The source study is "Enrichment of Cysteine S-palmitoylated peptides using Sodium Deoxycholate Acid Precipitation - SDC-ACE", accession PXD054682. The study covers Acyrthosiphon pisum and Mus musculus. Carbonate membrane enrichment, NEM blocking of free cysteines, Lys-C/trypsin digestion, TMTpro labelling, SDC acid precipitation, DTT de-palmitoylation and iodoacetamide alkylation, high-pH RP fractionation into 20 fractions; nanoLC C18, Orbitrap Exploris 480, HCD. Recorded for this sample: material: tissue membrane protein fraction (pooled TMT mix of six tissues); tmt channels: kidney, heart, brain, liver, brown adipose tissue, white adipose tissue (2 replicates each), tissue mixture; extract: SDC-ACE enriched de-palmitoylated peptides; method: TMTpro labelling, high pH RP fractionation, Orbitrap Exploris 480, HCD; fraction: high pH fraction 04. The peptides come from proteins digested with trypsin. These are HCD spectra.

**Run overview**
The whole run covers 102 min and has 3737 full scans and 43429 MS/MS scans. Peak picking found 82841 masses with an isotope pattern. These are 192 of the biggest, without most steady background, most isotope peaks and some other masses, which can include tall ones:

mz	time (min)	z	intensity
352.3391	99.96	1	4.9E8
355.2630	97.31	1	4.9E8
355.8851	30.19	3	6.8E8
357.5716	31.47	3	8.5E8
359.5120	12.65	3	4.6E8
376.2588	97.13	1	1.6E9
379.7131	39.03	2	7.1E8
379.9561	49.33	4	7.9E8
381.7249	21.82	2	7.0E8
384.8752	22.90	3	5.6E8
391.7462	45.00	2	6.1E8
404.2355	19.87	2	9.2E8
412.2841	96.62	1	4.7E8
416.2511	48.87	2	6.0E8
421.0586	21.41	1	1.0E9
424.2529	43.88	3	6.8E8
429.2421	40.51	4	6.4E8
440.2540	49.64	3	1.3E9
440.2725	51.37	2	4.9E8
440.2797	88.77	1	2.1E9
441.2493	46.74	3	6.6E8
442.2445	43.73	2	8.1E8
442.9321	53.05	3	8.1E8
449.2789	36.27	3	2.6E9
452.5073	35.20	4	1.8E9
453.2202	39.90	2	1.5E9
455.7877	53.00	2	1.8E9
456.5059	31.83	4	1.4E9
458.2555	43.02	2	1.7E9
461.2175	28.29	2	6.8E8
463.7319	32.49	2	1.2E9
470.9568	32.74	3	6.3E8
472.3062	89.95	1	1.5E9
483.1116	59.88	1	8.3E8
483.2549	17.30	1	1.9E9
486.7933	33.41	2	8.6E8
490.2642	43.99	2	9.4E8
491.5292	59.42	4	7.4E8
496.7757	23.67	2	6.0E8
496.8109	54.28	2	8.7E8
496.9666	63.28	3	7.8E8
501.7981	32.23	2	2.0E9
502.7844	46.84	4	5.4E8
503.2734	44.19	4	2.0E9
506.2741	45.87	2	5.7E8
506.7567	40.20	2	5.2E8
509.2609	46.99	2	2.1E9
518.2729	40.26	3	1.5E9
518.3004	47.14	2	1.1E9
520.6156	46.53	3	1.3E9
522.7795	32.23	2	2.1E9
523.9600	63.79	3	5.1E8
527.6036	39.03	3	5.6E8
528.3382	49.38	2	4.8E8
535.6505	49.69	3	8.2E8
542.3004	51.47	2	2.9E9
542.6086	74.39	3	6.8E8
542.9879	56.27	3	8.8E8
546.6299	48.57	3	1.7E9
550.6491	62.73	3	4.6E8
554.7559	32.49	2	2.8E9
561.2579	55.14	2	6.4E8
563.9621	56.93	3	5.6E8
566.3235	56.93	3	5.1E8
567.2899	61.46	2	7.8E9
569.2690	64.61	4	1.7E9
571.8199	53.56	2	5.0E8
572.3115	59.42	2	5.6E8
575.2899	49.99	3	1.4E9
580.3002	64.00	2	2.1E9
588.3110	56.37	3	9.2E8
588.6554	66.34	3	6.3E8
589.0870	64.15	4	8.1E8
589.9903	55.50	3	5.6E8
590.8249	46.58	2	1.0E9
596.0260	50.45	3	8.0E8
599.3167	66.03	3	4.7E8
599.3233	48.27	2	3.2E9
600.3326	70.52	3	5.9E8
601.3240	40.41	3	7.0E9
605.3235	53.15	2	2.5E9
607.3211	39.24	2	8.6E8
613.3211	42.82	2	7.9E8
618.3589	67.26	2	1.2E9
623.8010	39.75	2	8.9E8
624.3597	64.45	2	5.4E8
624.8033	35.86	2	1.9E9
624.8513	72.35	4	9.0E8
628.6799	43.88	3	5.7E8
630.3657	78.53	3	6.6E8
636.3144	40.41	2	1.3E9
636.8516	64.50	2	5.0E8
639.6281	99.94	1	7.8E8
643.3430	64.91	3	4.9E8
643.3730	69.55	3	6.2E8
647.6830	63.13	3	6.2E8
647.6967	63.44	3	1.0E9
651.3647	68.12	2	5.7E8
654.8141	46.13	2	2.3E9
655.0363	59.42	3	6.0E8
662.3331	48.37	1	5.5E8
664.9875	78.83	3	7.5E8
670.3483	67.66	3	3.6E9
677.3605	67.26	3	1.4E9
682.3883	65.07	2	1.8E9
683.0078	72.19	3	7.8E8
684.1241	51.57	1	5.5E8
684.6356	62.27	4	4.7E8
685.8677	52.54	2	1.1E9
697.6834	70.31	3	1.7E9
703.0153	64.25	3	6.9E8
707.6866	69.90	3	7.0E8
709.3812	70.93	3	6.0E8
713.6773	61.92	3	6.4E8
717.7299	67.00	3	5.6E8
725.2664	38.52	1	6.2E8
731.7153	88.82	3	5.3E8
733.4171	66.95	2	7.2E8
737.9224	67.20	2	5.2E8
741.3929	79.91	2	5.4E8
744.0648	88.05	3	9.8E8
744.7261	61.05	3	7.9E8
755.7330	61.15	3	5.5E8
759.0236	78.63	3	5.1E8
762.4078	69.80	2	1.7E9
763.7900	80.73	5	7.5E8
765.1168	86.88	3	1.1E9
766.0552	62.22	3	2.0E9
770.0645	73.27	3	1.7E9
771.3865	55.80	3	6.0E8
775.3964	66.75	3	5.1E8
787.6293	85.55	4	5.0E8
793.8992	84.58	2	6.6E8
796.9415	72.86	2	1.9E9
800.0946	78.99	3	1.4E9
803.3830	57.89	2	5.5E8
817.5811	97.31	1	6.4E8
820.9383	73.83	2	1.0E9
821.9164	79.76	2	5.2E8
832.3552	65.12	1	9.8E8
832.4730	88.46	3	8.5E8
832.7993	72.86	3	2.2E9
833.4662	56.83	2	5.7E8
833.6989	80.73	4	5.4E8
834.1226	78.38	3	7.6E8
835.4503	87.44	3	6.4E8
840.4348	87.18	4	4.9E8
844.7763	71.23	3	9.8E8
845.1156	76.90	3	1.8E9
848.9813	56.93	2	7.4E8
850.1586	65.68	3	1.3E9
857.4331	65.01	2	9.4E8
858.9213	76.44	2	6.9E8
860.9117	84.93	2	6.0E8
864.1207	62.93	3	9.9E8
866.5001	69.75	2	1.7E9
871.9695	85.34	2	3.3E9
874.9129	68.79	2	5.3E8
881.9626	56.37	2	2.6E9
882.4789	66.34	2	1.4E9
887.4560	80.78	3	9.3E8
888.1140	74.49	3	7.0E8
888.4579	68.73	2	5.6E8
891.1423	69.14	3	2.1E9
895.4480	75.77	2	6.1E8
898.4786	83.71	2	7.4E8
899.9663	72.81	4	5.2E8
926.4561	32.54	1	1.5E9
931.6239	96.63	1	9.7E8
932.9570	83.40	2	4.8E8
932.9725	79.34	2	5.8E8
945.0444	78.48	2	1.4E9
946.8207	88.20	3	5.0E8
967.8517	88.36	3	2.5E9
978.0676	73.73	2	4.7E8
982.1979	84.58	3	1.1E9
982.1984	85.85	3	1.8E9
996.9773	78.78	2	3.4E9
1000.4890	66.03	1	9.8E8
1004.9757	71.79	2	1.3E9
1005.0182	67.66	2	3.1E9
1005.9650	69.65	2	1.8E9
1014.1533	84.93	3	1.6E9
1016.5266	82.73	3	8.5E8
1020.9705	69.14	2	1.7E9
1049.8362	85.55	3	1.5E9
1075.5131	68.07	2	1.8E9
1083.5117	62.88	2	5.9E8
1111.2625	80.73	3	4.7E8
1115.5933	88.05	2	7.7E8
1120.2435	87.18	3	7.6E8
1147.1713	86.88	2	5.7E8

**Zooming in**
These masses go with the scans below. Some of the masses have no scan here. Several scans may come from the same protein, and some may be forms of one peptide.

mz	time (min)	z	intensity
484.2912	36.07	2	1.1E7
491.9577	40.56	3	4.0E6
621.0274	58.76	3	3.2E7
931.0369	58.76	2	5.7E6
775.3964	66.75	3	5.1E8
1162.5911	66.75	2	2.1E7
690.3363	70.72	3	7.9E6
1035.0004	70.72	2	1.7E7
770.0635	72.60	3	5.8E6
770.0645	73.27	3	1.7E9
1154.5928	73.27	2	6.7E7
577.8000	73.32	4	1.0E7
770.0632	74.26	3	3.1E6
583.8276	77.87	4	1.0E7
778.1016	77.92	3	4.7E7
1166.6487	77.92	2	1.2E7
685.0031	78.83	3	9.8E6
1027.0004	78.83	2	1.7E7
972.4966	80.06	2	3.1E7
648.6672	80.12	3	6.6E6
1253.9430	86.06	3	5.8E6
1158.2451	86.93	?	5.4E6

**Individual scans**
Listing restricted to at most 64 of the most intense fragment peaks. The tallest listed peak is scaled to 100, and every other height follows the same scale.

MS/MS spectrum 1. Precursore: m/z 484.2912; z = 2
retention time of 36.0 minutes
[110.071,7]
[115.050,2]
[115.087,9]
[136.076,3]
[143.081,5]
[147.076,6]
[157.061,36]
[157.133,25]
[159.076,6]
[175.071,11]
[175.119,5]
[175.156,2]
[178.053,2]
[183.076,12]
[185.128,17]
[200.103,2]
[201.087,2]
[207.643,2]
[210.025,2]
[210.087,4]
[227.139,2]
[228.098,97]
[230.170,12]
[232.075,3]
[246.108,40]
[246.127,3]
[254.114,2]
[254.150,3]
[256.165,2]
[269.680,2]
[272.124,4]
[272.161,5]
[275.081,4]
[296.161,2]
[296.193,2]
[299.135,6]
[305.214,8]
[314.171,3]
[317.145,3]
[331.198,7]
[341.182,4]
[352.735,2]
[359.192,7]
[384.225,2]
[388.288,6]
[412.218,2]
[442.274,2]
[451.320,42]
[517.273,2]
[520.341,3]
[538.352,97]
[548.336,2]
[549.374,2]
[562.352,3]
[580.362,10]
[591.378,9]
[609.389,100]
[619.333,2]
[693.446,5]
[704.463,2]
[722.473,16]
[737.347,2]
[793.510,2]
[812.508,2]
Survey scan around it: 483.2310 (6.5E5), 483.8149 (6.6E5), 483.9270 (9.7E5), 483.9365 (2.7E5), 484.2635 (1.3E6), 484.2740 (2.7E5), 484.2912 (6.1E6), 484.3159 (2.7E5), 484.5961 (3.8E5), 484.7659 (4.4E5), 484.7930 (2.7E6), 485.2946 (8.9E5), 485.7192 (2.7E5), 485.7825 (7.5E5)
Marked peaks: 147.076 [a2] | 157.061 [b2-H2O] | 157.133 [internal AL-CO] | 159.076 [internal SA] | 175.071 [b2] | 185.128 [internal AL] | 228.098 [b3-H2O] | 246.108 [b3] | 254.150 [internal SAL-H2O] | 256.165 [internal ALA] | 272.161 [internal SAL] | 305.214 [intact tag] | 331.198 [a4] | 341.182 [b4-H2O] | 352.735 [y4-H2O^2] | 359.192 [b4] | 412.218 [b5-H2O] | 451.320 [y1] | 520.341 [y2-H2O] | 538.352 [y2] | 591.378 [y3-H2O] | 609.389 [y3] | 704.463 [y4-H2O] | 722.473 [y4] | 793.510 [y5]
Peptide matches:
1. SSALASK[TMTpro] (0.98)

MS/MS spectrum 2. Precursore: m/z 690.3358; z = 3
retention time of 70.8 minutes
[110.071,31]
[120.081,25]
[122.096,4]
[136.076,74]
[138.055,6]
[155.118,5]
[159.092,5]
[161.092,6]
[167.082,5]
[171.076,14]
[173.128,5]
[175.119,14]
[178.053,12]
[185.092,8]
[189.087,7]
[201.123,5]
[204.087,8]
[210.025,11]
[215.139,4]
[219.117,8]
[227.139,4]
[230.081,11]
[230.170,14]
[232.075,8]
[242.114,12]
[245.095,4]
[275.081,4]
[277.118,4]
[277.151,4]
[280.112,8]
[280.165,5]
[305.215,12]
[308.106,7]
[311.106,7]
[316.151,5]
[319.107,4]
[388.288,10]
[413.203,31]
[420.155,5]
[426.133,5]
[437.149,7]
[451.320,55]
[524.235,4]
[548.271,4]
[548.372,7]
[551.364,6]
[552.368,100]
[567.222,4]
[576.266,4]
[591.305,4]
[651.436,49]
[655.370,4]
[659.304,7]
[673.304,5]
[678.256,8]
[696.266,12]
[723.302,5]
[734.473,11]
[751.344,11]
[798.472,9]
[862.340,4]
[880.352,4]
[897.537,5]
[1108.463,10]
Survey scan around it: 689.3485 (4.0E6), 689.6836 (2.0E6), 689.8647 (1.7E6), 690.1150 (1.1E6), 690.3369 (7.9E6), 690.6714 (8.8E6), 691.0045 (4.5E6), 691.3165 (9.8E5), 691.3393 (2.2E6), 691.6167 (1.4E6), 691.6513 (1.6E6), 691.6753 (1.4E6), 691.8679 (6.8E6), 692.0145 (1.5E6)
Marked peaks: 120.081 [imm. F] | 136.076 [imm. Y] | 161.092 [a2] | 167.082 [internal PS-H2O] | 171.076 [b2-H2O] | 173.128 [internal SL-CO] | 185.092 [internal PS] | 189.087 [b2] | 201.123 [internal SL] | 232.075 [internal AC[Carbamidomethyl]] | 242.114 [b3-H2O] | 277.118 [internal FE] | 280.112 [internal C[Carbamidomethyl]F-CO] | 305.215 [intact tag] | 308.106 [internal C[Carbamidomethyl]F] | 311.106 [internal YM[Oxidation]] | 316.151 [internal SLD] | 319.107 [internal SAC[Carbamidomethyl]] | 413.203 [internal PSLD] | 420.155 [b4] | 426.133 [internal DYM[Oxidation]] | 437.149 [internal C[Carbamidomethyl]FE] | 451.320 [y1] | 552.368 [y2] | 567.222 [b5] | 576.266 [internal PSLDY] | 651.436 [y3] | 678.256 [b6-H2O] | 696.266 [b6] | 723.302 [internal PSLDYM[Oxidation]] | 734.473 [y4-CH4SO] | 798.472 [y4] | 862.340 [b8-H2O] | 880.352 [b8] | 897.537 [y5-CH4SO] | 1108.463 [b10]
Peptide matches:
1. TSAC[Carbamidomethyl]FEPSLDYM[Oxidation]VTK[TMTpro] (0.99)

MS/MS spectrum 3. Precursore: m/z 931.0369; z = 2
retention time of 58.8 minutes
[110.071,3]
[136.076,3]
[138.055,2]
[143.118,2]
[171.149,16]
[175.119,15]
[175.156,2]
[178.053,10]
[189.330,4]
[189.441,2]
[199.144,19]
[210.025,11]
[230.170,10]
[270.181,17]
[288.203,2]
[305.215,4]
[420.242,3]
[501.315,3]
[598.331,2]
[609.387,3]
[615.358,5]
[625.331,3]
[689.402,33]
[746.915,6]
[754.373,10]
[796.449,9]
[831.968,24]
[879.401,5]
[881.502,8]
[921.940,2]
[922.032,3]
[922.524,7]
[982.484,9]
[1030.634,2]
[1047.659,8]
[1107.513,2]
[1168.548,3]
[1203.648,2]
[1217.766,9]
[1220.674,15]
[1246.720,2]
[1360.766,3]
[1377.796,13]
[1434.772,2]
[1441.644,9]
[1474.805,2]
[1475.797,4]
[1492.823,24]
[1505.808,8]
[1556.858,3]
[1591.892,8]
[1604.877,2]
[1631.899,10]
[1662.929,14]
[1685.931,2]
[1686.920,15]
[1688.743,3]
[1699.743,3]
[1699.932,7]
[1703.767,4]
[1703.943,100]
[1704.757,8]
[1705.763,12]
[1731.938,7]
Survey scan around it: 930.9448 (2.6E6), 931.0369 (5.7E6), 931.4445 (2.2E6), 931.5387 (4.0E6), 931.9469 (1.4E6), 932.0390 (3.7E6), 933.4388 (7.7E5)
Marked peaks: 171.149 [a2] | 175.119 [y1] | 199.144 [b2] | 270.181 [b3] | 288.203 [y2] | 305.215 [intact tag] | 501.315 [y4] | 598.331 [y5-NH3] | 609.387 [y8^2] | 615.358 [y5] | 689.402 [y9^2] | 746.915 [y10^2] | 796.449 [y11^2] | 831.968 [y12^2] | 881.502 [y13^2] | 922.032 [precursor-H2O^2] | 922.524 [precursor-NH3^2] | 1030.634 [y6-NH3] | 1047.659 [y6] | 1217.766 [y8] | 1246.720 [b9] | 1360.766 [b10] | 1377.796 [y9] | 1474.805 [b11] | 1475.797 [y10-NH3] | 1492.823 [y10] | 1591.892 [y11] | 1662.929 [y12]
Peptide matches:
1. VVAVDC[Carbamidomethyl]GIK[TMTpro]NNVIR (0.99)

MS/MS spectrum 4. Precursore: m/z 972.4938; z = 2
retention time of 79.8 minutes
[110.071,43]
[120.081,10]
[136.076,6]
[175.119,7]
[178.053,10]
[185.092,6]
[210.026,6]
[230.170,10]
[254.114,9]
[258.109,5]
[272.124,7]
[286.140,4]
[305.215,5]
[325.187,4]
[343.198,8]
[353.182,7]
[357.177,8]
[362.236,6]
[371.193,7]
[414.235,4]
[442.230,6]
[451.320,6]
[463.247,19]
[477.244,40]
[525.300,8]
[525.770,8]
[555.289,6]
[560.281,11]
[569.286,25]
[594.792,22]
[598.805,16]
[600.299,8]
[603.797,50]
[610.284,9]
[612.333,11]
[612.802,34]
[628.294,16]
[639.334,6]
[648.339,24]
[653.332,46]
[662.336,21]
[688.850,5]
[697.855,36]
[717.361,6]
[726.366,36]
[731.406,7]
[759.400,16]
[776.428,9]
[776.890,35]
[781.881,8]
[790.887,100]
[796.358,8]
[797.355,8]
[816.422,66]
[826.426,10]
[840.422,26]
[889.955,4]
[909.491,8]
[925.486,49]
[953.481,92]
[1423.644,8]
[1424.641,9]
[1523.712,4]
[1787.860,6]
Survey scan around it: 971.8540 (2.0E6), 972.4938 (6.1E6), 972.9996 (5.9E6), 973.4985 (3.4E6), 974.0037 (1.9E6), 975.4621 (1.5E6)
Marked peaks: 110.071 [imm. H] | 120.081 [imm. F] | 136.076 [imm. Y] | 185.092 [internal PS] | 254.114 [internal PSS-H2O] | 258.109 [internal AGE] | 272.124 [internal PSS] | 286.140 [internal GEV] | 305.215 [intact tag] | 357.177 [internal VAGE] | 362.236 [b1] | 371.193 [internal PSSV] | 442.230 [internal PSSVA] | 525.300 [b2] | 560.281 [b8-H2O^2] | 569.286 [b8^2] | 603.797 [b9-H2O^2] | 612.333 [b3] | 612.802 [b9^2] | 653.332 [b10-H2O^2] | 662.336 [b10^2] | 688.850 [b11-H2O^2] | 697.855 [b11^2] | 717.361 [b12-H2O^2] | 726.366 [b12^2] | 731.406 [a4] | 759.400 [b4] | 781.881 [b13-H2O^2] | 790.887 [b13^2] | 816.422 [b5] | 840.422 [b14^2] | 889.955 [b15^2] | 925.486 [a6] | 953.481 [b6]
Peptide matches:
1. [TMTpro]-GYSFGHPSSVAGEVVF (0.99)

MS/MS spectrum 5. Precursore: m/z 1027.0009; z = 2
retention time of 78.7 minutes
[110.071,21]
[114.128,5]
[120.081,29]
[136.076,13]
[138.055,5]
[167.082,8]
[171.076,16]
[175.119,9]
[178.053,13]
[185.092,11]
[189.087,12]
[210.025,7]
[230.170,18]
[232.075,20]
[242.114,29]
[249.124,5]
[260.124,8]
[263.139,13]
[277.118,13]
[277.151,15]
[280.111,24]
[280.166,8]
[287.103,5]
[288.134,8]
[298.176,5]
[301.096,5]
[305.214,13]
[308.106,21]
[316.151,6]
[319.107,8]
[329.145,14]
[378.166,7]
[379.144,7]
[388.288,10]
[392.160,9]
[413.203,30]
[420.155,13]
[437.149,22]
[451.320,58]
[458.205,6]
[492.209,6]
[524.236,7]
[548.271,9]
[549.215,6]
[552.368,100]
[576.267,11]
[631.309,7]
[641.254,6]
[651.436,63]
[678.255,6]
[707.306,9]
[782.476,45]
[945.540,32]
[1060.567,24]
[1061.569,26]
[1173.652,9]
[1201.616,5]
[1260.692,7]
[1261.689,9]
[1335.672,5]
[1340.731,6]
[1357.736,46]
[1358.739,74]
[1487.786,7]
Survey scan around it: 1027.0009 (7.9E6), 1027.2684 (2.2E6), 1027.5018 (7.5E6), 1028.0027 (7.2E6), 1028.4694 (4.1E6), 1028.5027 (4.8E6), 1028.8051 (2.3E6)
Relative to scan 2, this peptide measures about 16.00 Da lighter. Recurring here: scan 2's b2, b4, y1, y2 and y3. Moved by the same mass: that scan's y4 to 782.476.
Marked peaks: 120.081 [imm. F] | 136.076 [imm. Y] | 167.082 [internal PS-H2O] | 171.076 [b2-H2O] | 185.092 [internal PS] | 189.087 [b2] | 232.075 [internal AC[Carbamidomethyl]] | 242.114 [b3-H2O] | 249.124 [internal FE-CO] | 260.124 [b3] | 277.118 [internal FE] | 280.111 [internal C[Carbamidomethyl]F-CO] | 280.166 [internal PSL-H2O] | 298.176 [internal PSL] | 301.096 [internal SAC[Carbamidomethyl]-H2O] | 305.214 [intact tag] | 308.106 [internal C[Carbamidomethyl]F] | 316.151 [internal SLD] | 319.107 [internal SAC[Carbamidomethyl]] | 379.144 [internal AC[Carbamidomethyl]F] | 392.160 [a4] | 413.203 [internal PSLD] | 420.155 [b4] | 437.149 [internal C[Carbamidomethyl]FE] | 451.320 [y1] | 549.215 [b5-H2O] | 552.368 [y2] | 576.267 [internal PSLDY] | 651.436 [y3] | 678.255 [b6-H2O] | 707.306 [internal PSLDYM] | 782.476 [y4] | 945.540 [y5] | 1060.567 [y6] | 1061.569 [y6 M+1] | 1173.652 [y7] | 1260.692 [y8] | 1261.689 [y8 M+1] | 1357.736 [y9] | 1358.739 [y9 M+1]
Peptide matches:
1. TSAC[Carbamidomethyl]FEPSLDYMVTK[TMTpro] (0.99)

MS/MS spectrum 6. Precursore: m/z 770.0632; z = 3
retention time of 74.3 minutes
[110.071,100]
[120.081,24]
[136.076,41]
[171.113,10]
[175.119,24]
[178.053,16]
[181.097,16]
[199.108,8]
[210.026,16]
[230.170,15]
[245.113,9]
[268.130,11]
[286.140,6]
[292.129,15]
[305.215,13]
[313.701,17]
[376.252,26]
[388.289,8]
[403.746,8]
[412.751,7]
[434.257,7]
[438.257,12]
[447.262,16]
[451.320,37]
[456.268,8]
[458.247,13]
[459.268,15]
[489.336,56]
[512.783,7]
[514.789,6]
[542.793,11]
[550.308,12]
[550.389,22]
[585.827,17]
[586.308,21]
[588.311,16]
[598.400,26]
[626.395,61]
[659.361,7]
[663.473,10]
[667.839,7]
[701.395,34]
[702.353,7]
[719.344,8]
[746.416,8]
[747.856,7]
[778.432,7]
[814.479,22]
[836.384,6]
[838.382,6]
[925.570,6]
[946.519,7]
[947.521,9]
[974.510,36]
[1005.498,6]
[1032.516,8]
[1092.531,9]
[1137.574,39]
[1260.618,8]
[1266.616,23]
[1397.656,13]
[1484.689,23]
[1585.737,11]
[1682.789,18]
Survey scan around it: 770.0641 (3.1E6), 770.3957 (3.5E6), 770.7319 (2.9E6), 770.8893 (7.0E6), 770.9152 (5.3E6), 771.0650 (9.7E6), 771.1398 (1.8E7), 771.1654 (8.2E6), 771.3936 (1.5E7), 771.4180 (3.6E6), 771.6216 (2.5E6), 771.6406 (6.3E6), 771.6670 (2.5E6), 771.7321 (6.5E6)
Marked peaks: 110.071 [imm. H] | 136.076 [imm. Y] | 171.113 [internal PT-CO] | 175.119 [y1] | 181.097 [internal PT-H2O] | 199.108 [internal PT] | 268.130 [internal PTS-H2O] | 286.140 [internal PTS] | 305.215 [intact tag] | 313.701 [b3^2] | 376.252 [b1] | 403.746 [b5-H2O^2] | 412.751 [b5^2] | 447.262 [b6-H2O^2] | 456.268 [b6^2] | 459.268 [y4] | 489.336 [b2] | 512.783 [b7-H2O^2] | 586.308 [b8^2] | 588.311 [y5] | 598.400 [a3] | 626.395 [b3] | 667.839 [b9^2] | 701.395 [y6] | 747.856 [b10^2] | 814.479 [y7] | 974.510 [y8] | 1137.574 [y9] | 1266.616 [y10] | 1397.656 [y11] | 1484.689 [y12] | 1585.737 [y13] | 1682.789 [y14]
Peptide matches:
1. [TMTpro]-ALHPTSMEYC[Carbamidomethyl]IIEVNAR (0.99)

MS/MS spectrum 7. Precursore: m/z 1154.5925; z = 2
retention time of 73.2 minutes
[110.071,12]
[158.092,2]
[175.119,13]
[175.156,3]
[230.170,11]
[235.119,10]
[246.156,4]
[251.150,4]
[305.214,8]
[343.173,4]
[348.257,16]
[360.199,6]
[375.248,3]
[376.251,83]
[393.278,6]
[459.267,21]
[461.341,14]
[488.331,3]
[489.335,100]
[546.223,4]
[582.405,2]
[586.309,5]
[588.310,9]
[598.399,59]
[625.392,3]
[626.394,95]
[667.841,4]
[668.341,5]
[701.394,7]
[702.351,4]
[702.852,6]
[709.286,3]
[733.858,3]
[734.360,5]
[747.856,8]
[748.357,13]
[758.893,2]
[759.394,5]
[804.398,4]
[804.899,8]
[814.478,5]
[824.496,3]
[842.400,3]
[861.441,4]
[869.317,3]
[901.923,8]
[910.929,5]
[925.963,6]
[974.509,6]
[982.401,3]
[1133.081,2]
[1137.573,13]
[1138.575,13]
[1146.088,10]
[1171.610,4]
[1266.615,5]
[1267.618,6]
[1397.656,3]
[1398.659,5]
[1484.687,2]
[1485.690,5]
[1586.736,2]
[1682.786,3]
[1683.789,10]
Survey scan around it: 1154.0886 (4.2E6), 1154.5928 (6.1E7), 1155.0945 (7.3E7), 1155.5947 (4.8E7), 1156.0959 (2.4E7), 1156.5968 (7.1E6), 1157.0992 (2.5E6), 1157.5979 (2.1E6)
The same neutral mass as scan 6, in a different charge state. The peaks in common include that scan's y6, y7, y8, y9, y10, y11, y12 and y14.
Marked peaks: 110.071 [imm. H] | 158.092 [y1-NH3] | 175.119 [y1] | 235.119 [internal HP] | 246.156 [y2] | 251.150 [internal LH] | 305.214 [intact tag] | 343.173 [y3-NH3] | 348.257 [a1] | 360.199 [y3] | 376.251 [b1] | 459.267 [y4] | 461.341 [a2] | 489.335 [b2] | 546.223 [internal PTSME] | 586.309 [b8^2] | 588.310 [y5] | 598.399 [a3] | 626.394 [b3] | 667.841 [b9^2] | 668.341 [b9^2 M+1] | 701.394 [y6] | 709.286 [internal PTSMEY] | 747.856 [b10^2] | 748.357 [b10^2 M+1] | 804.398 [b11^2] | 814.478 [y7] | 824.496 [b5] | 974.509 [y8] | 1137.573 [y9] | 1138.575 [y9 M+1] | 1146.088 [precursor-NH3^2] | 1171.610 [b8] | 1266.615 [y10] | 1267.618 [y10 M+1] | 1397.656 [y11] | 1398.659 [y11 M+1] | 1484.687 [y12] | 1682.786 [y14]
Peptide matches:
1. [TMTpro]-ALHPTSMEYC[Carbamidomethyl]IIEVNAR (0.99)

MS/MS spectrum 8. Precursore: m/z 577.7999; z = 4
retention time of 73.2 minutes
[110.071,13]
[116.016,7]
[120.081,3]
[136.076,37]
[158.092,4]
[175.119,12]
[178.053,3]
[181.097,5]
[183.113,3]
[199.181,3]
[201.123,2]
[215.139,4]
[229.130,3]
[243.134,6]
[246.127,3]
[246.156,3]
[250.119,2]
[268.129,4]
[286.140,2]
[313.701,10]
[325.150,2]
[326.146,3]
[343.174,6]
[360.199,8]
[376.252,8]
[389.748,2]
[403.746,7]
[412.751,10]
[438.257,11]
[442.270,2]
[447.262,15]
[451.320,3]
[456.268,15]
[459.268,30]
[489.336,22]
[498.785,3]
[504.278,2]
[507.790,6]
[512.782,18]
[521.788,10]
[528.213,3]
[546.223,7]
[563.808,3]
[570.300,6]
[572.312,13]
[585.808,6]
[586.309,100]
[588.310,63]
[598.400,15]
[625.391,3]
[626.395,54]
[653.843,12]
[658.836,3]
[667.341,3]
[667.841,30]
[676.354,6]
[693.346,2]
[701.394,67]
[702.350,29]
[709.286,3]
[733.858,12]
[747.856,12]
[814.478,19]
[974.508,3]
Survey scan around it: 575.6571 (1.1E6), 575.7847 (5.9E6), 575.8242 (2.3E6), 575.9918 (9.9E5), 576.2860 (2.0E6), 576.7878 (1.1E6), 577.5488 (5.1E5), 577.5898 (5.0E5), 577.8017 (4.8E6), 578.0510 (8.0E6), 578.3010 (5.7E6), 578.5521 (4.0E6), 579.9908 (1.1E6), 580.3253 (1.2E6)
The same neutral mass as scan 7, at another charge and at about the same time. Shared peaks include scan 7's y1, y2, y3, y4, y5, y6, y7 and y8.
Marked peaks: 110.071 [imm. H] | 136.076 [imm. Y] | 158.092 [y1-NH3] | 175.119 [y1] | 215.139 [internal IE-CO] | 229.130 [y2-NH3] | 243.134 [internal IE] | 246.156 [y2] | 268.129 [internal PTS-H2O] | 286.140 [internal PTS] | 313.701 [b3^2] | 343.174 [y3-NH3] | 360.199 [y3] | 376.252 [b1] | 403.746 [b5-H2O^2] | 412.751 [b5^2] | 447.262 [b6-H2O^2] | 456.268 [b6^2] | 459.268 [y4] | 489.336 [b2] | 512.782 [b7-H2O^2] | 521.788 [b7^2] | 546.223 [internal PTSME] | 570.300 [y5-H2O] | 586.309 [b8^2] | 588.310 [y5] | 598.400 [a3] | 626.395 [b3] | 658.836 [b9-H2O^2] | 667.841 [b9^2] | 701.394 [y6] | 709.286 [internal PTSMEY] | 747.856 [b10^2] | 814.478 [y7] | 974.508 [y8]
Peptide matches:
1. [TMTpro]-ALHPTSMEYC[Carbamidomethyl]IIEVNAR (0.99)

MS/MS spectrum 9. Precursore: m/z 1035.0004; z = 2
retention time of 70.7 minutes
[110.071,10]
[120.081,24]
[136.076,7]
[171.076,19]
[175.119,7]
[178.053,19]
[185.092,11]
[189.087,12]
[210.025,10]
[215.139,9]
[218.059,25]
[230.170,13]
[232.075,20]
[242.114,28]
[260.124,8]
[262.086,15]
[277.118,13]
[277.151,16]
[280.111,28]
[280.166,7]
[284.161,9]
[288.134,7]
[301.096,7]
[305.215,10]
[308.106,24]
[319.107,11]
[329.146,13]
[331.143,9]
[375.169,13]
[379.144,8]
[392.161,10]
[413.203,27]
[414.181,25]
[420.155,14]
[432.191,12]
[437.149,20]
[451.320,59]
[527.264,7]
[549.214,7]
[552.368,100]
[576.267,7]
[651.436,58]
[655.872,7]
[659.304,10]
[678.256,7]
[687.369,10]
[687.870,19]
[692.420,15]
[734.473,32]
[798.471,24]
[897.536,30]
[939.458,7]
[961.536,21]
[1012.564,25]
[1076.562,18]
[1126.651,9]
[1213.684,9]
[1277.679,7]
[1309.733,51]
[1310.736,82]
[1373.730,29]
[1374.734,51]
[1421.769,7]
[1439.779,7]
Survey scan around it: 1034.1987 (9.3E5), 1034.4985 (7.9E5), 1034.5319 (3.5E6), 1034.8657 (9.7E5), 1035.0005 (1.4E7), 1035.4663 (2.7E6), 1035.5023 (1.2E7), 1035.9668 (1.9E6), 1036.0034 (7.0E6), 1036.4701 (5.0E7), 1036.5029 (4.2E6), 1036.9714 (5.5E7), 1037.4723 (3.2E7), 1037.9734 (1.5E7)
Same neutral mass as scan 2, at another charge and at about the same time. Recurring here: that scan's b2, b4, y1, y2, y3 and y4.
Marked peaks: 120.081 [imm. F] | 136.076 [imm. Y] | 171.076 [b2-H2O] | 189.087 [b2] | 242.114 [b3-H2O] | 260.124 [b3] | 301.096 [internal SAC[Carbamidomethyl]-H2O] | 305.215 [intact tag] | 319.107 [internal SAC[Carbamidomethyl]] | 379.144 [internal AC[Carbamidomethyl]F] | 392.161 [a4] | 413.203 [internal PSLD] | 420.155 [b4] | 437.149 [internal C[Carbamidomethyl]FE] | 451.320 [y1] | 549.214 [b5-H2O] | 552.368 [y2] | 576.267 [internal PSLDY] | 651.436 [y3] | 678.256 [b6-H2O] | 687.369 [y9^2] | 734.473 [y4-CH4SO] | 798.471 [y4] | 897.536 [y5-CH4SO] | 961.536 [y5] | 1012.564 [y6-CH4SO] | 1076.562 [y6] | 1309.733 [y9-CH4SO] | 1373.730 [y9]
Peptide matches:
1. TSAC[Carbamidomethyl]FEPSLDYM[Oxidation]VTK[TMTpro] (0.99)

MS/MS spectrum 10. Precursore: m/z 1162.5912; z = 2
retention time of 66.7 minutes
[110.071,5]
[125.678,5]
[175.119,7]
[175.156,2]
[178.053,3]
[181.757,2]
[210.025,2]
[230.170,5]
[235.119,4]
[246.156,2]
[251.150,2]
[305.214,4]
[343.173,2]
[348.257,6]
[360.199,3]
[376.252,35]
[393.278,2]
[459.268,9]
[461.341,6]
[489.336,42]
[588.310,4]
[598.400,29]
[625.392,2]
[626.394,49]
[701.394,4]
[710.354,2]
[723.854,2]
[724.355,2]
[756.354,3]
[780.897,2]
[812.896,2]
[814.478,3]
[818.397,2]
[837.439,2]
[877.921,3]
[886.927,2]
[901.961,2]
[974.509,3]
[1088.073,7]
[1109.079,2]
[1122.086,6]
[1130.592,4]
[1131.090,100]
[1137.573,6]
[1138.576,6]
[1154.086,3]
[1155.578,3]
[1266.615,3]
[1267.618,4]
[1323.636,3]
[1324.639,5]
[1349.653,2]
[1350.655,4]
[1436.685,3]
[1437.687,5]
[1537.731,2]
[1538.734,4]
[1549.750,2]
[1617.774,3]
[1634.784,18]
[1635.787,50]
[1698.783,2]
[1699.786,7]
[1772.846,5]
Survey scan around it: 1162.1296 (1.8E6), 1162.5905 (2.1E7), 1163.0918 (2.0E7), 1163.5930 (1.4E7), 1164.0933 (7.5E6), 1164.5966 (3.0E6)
Compared with scan 8, the neutral mass is about 16.00 Da heavier. Shared peaks include scan 8's y1, y2, y3, y4, y5, y6, y7 and y8.
Marked peaks: 110.071 [imm. H] | 175.119 [y1] | 235.119 [internal HP] | 246.156 [y2] | 251.150 [internal LH] | 305.214 [intact tag] | 343.173 [y3-NH3] | 348.257 [a1] | 360.199 [y3] | 376.252 [b1] | 459.268 [y4] | 461.341 [a2] | 489.336 [b2] | 588.310 [y5] | 598.400 [a3] | 626.394 [b3] | 701.394 [y6] | 814.478 [y7] | 974.509 [y8] | 1130.592 [precursor-CH4SO^2] | 1137.573 [y9] | 1138.576 [y9 M+1] | 1154.086 [precursor-NH3^2] | 1266.615 [y10] | 1267.618 [y10 M+1] | 1349.653 [y11-CH4SO] | 1436.685 [y12-CH4SO] | 1537.731 [y13-CH4SO] | 1634.784 [y14-CH4SO] | 1698.783 [y14]
Peptide matches:
1. [TMTpro]-ALHPTSM[Oxidation]EYC[Carbamidomethyl]IIEVNAR (0.95)

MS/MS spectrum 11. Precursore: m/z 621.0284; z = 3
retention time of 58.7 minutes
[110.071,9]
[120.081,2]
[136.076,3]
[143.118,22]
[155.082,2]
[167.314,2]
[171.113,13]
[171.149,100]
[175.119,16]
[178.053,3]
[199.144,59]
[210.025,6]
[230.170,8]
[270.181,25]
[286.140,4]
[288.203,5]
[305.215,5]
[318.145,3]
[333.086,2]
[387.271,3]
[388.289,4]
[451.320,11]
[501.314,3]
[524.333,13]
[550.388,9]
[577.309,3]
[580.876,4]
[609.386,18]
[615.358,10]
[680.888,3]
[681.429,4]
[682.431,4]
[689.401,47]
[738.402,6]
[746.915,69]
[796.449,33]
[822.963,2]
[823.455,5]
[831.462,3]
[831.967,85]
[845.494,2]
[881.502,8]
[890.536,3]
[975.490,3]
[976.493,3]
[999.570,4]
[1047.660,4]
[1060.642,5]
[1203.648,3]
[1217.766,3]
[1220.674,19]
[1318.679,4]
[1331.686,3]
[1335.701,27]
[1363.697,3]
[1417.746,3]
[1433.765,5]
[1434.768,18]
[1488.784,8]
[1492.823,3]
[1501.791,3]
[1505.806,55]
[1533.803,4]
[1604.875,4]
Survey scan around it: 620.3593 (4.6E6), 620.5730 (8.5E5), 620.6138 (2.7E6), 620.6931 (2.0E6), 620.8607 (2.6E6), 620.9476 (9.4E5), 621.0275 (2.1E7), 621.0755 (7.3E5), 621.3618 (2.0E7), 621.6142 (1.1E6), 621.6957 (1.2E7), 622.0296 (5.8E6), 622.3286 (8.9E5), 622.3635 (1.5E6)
The same neutral mass as scan 3, in a different charge state and at about the same time. Shared peaks include that scan's y8, y8^2, y9^2, y10, y10^2, y11^2, y12^2 and y13^2.
Marked peaks: 143.118 [internal VA-CO] | 171.113 [internal VA] | 171.149 [a2] | 175.119 [y1] | 199.144 [b2] | 270.181 [b3] | 286.140 [internal AVD] | 288.203 [y2] | 305.215 [intact tag] | 333.086 [internal DC[Carbamidomethyl]G] | 387.271 [y3] | 501.314 [y4] | 524.333 [y6^2] | 580.876 [y7^2] | 609.386 [y8^2] | 615.358 [y5] | 680.888 [b10^2] | 689.401 [y9^2] | 738.402 [y10-NH3^2] | 746.915 [y10^2] | 796.449 [y11^2] | 822.963 [y12-H2O^2] | 823.455 [y12-NH3^2] | 831.967 [y12^2] | 881.502 [y13^2] | 1047.660 [y6] | 1217.766 [y8] | 1492.823 [y10]
Peptide matches:
1. VVAVDC[Carbamidomethyl]GIK[TMTpro]NNVIR (0.99)

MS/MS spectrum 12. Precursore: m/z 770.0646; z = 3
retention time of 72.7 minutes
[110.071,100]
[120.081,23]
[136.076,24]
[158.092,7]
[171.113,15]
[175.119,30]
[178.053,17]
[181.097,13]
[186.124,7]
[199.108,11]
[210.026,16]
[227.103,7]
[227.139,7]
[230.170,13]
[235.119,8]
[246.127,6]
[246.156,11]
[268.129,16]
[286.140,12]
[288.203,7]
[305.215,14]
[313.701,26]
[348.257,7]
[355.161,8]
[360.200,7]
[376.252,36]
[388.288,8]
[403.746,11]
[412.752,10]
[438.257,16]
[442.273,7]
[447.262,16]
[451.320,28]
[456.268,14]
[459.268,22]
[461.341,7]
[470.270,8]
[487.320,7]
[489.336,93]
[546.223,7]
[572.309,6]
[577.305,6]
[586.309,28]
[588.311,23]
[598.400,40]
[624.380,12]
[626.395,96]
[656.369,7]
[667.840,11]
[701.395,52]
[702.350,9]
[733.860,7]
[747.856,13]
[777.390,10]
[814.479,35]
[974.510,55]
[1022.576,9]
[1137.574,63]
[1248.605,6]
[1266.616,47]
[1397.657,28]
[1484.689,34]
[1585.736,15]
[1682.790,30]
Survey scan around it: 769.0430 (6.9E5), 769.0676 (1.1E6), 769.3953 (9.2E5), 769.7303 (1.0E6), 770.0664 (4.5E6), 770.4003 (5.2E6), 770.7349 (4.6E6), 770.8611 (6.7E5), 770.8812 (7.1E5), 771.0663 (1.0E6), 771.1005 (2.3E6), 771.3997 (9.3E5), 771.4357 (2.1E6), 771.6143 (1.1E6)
Same neutral mass as scan 8, at another charge. The peaks in common include scan 8's y1, y2, y3, y4, y5, y6, y7 and y8.
Marked peaks: 110.071 [imm. H] | 136.076 [imm. Y] | 158.092 [y1-NH3] | 171.113 [internal PT-CO] | 175.119 [y1] | 181.097 [internal PT-H2O] | 199.108 [internal PT] | 235.119 [internal HP] | 246.156 [y2] | 268.129 [internal PTS-H2O] | 286.140 [internal PTS] | 305.215 [intact tag] | 313.701 [b3^2] | 348.257 [a1] | 360.200 [y3] | 376.252 [b1] | 403.746 [b5-H2O^2] | 412.752 [b5^2] | 447.262 [b6-H2O^2] | 456.268 [b6^2] | 459.268 [y4] | 461.341 [a2] | 489.336 [b2] | 546.223 [internal PTSME] | 577.305 [b8-H2O^2] | 586.309 [b8^2] | 588.311 [y5] | 598.400 [a3] | 626.395 [b3] | 667.840 [b9^2] | 701.395 [y6] | 747.856 [b10^2] | 814.479 [y7] | 974.510 [y8] | 1137.574 [y9] | 1248.605 [y10-H2O] | 1266.616 [y10] | 1397.657 [y11] | 1484.689 [y12] | 1585.736 [y13] | 1682.790 [y14]
Peptide matches:
1. [TMTpro]-ALHPTSMEYC[Carbamidomethyl]IIEVNAR (0.99)

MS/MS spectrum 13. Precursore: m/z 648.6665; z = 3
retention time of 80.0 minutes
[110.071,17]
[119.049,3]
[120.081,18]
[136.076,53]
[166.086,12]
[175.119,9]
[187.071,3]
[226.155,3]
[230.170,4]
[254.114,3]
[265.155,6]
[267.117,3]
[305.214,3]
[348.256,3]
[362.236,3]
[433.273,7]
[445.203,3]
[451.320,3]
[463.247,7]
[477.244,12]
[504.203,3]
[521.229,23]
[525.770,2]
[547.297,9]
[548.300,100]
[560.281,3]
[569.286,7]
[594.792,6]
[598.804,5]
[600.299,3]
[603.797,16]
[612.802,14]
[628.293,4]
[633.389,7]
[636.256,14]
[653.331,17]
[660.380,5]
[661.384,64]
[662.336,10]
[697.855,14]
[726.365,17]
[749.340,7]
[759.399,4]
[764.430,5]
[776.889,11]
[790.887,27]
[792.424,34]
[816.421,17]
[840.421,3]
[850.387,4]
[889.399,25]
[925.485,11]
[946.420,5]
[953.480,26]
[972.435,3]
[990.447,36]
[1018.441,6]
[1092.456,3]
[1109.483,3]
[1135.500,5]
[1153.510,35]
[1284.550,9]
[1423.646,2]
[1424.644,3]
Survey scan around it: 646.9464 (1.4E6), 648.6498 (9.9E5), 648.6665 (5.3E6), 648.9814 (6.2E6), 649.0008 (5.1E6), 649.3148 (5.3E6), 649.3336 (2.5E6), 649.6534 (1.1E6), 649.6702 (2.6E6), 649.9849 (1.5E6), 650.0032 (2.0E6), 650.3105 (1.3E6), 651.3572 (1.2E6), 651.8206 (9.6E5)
The same neutral mass as scan 4, at another charge and at about the same time. Recurring here: that scan's b6, b8^2, b9^2, b10^2, b11^2, b12^2, b13^2 and b14^2.
Marked peaks: 110.071 [imm. H] | 120.081 [imm. F] | 136.076 [imm. Y] | 166.086 [y1] | 265.155 [y2] | 305.214 [intact tag] | 362.236 [b1] | 477.244 [b6^2] | 525.770 [b7^2] | 560.281 [b8-H2O^2] | 569.286 [b8^2] | 603.797 [b9-H2O^2] | 612.802 [b9^2] | 653.331 [b10-H2O^2] | 662.336 [b10^2] | 697.855 [b11^2] | 726.365 [b12^2] | 759.399 [b4] | 790.887 [b13^2] | 816.421 [b5] | 840.421 [b14^2] | 925.485 [a6] | 953.480 [b6]
Peptide matches:
1. [TMTpro]-GYSFGHPSSVAGEVVF (0.99)

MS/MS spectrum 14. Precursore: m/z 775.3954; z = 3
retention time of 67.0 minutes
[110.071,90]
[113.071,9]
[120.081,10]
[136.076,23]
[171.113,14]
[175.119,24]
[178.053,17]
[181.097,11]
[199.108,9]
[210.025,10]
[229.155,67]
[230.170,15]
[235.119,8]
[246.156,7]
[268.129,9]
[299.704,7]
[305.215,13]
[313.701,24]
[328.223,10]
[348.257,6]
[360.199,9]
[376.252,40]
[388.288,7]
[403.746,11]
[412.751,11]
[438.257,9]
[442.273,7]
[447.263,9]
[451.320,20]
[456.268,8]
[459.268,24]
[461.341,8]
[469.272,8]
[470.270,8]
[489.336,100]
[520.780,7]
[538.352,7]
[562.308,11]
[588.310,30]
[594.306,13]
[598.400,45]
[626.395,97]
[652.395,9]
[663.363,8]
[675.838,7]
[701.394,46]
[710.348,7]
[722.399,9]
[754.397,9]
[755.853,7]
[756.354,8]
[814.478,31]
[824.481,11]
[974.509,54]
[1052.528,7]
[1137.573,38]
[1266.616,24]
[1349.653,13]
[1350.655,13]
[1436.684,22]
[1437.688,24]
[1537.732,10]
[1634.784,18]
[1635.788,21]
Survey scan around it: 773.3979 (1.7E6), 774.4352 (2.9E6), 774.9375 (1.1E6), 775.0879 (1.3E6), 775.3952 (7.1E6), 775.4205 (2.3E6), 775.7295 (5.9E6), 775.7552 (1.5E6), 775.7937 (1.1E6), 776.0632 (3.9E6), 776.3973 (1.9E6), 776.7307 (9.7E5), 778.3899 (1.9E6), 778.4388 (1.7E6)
The same neutral mass as scan 10, in a different charge state and at about the same time. The peaks in common include that scan's y3, y4, y5, y6, y7, y8, y9 and y10.
Marked peaks: 110.071 [imm. H] | 136.076 [imm. Y] | 171.113 [internal PT-CO] | 175.119 [y1] | 181.097 [internal PT-H2O] | 199.108 [internal PT] | 235.119 [internal HP] | 246.156 [y2] | 305.215 [intact tag] | 313.701 [b3^2] | 348.257 [a1] | 360.199 [y3] | 376.252 [b1] | 403.746 [b5-H2O^2] | 412.751 [b5^2] | 447.263 [b6-H2O^2] | 456.268 [b6^2] | 459.268 [y4] | 461.341 [a2] | 489.336 [b2] | 520.780 [b7-H2O^2] | 588.310 [y5] | 594.306 [b8^2] | 598.400 [a3] | 626.395 [b3] | 675.838 [b9^2] | 701.394 [y6] | 755.853 [b10^2] | 756.354 [b10^2 M+1] | 814.478 [y7] | 974.509 [y8] | 1137.573 [y9] | 1266.616 [y10] | 1349.653 [y11-CH4SO] | 1350.655 [y11-CH4SO M+1] | 1436.684 [y12-CH4SO] | 1437.688 [y12-CH4SO M+1] | 1537.732 [y13-CH4SO] | 1634.784 [y14-CH4SO] | 1635.788 [y14-CH4SO M+1]
Peptide matches:
1. [TMTpro]-ALHPTSM[Oxidation]EYC[Carbamidomethyl]IIEVNAR (0.99)

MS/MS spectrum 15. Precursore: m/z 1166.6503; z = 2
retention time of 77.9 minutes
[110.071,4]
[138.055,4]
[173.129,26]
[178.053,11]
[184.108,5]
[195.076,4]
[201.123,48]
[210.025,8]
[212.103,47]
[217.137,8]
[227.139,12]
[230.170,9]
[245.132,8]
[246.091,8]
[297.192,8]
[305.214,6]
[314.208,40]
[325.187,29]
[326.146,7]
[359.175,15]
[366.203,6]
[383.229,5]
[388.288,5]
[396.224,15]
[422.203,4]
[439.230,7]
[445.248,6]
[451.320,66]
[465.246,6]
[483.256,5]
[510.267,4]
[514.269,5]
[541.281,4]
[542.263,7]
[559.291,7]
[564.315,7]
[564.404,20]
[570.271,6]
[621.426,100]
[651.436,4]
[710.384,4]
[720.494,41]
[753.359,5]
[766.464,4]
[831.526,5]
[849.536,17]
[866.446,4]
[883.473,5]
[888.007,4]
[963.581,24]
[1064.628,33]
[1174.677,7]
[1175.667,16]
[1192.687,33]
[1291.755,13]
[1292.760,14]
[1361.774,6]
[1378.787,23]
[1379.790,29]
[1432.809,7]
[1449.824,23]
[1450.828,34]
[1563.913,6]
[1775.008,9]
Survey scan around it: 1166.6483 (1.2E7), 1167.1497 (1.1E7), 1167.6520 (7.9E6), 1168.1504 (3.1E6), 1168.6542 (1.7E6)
Marked peaks: 173.129 [a2] | 184.108 [internal NP-CO] | 201.123 [b2] | 212.103 [internal NP] | 217.137 [internal LM-CO] | 245.132 [internal LM] | 246.091 [internal MN] | 305.214 [intact tag] | 314.208 [b3] | 325.187 [internal PNI] | 326.146 [internal NPN] | 359.175 [internal LMN] | 396.224 [internal PNIA] | 439.230 [internal NPNI] | 445.248 [b4] | 451.320 [y1] | 483.256 [internal PNIAS] | 541.281 [b5-H2O] | 542.263 [b5-NH3] | 559.291 [b5] | 564.404 [y2] | 621.426 [y3] | 720.494 [y4] | 753.359 [b7-NH3] | 831.526 [y5-H2O] | 849.536 [y5] | 866.446 [b8-NH3] | 883.473 [b8] | 963.581 [y6] | 1064.628 [y7] | 1174.677 [y8-H2O] | 1175.667 [y8-NH3] | 1192.687 [y8] | 1291.755 [y9] | 1292.760 [y9 M+1] | 1378.787 [y10] | 1379.790 [y10 M+1] | 1432.809 [y11-NH3] | 1449.824 [y11] | 1450.828 [y11 M+1]
Peptide matches:
1. TVLMNPNIASVQTNEVGLK[TMTpro] (0.99)

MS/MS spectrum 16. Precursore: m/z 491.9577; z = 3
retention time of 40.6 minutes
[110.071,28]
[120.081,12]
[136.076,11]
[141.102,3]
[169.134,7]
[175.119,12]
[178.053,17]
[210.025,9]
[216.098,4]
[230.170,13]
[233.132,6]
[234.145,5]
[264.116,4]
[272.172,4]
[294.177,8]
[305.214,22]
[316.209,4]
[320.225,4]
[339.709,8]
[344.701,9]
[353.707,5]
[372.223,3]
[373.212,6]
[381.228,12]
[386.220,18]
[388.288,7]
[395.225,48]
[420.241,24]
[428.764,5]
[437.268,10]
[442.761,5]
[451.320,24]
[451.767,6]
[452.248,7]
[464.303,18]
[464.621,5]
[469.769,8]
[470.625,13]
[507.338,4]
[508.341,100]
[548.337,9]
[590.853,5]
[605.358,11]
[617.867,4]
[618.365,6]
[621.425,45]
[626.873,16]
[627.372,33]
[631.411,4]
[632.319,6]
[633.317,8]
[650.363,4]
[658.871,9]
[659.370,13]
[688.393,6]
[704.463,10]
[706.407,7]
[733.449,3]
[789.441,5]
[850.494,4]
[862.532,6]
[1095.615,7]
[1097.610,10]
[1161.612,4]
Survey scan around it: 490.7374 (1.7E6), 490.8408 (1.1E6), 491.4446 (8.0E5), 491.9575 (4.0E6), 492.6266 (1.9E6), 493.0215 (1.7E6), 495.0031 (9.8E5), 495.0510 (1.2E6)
Marked peaks: 294.177 [b3-H2O^2] | 305.214 [intact tag] | 344.701 [b4-H2O^2] | 353.707 [b4^2] | 451.320 [y1] | 470.625 [precursor-CH4SO^3] | 508.341 [y2] | 548.337 [b2] | 605.358 [b3] | 621.425 [y3] | 688.393 [b4-H2O] | 704.463 [y4-CH4SO] | 706.407 [b4] | 789.441 [b5-CH4SO] | 862.532 [y6-CH4SO]
Peptide matches:
1. DK[TMTpro]GTM[Oxidation]LGK[TMTpro] (0.99)

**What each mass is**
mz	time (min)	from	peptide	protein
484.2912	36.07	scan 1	SSALASK[TMTpro]	Cps1 (or a close relative)
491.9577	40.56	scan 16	DK[TMTpro]GTM[Oxidation]LGK[TMTpro]	Cps1
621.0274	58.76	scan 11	VVAVDC[Carbamidomethyl]GIK[TMTpro]NNVIR	Cps1
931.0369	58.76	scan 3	VVAVDC[Carbamidomethyl]GIK[TMTpro]NNVIR	Cps1
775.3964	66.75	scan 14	[TMTpro]-ALHPTSM[Oxidation]EYC[Carbamidomethyl]IIEVNAR	Cps1
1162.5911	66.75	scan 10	[TMTpro]-ALHPTSM[Oxidation]EYC[Carbamidomethyl]IIEVNAR	Cps1
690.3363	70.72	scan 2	TSAC[Carbamidomethyl]FEPSLDYM[Oxidation]VTK[TMTpro]	Cps1
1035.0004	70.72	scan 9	TSAC[Carbamidomethyl]FEPSLDYM[Oxidation]VTK[TMTpro]	Cps1
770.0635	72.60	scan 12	[TMTpro]-ALHPTSMEYC[Carbamidomethyl]IIEVNAR	Cps1
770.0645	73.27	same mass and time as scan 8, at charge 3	[TMTpro]-ALHPTSMEYC[Carbamidomethyl]IIEVNAR	Cps1
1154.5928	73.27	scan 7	[TMTpro]-ALHPTSMEYC[Carbamidomethyl]IIEVNAR	Cps1
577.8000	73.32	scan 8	[TMTpro]-ALHPTSMEYC[Carbamidomethyl]IIEVNAR	Cps1
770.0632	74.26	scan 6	[TMTpro]-ALHPTSMEYC[Carbamidomethyl]IIEVNAR	Cps1
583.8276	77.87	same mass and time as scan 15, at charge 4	TVLMNPNIASVQTNEVGLK[TMTpro]	Cps1
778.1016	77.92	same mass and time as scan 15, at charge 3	TVLMNPNIASVQTNEVGLK[TMTpro]	Cps1
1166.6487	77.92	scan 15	TVLMNPNIASVQTNEVGLK[TMTpro]	Cps1
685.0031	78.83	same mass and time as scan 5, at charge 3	TSAC[Carbamidomethyl]FEPSLDYMVTK[TMTpro]	Cps1
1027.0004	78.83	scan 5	TSAC[Carbamidomethyl]FEPSLDYMVTK[TMTpro]	Cps1
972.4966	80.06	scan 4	[TMTpro]-GYSFGHPSSVAGEVVF	Cps1
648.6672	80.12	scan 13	[TMTpro]-GYSFGHPSSVAGEVVF	Cps1
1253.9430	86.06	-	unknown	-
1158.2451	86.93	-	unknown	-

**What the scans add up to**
- Scans 1, 2, 3, 4, 5, 6, 7, 8, 9, 10, 11, 12, 13, 14, 15 and 16: 7 peptides of Carbamoyl-phosphate synthase [ammonia], mitochondrial (Cps1, Q8C196). These scans cover residues 58-73, 175-182, 220-233, 459-477, 702-718, 722-728 and 758-772 of its 1500 residues. 1 of the peptides could also come from a close relative.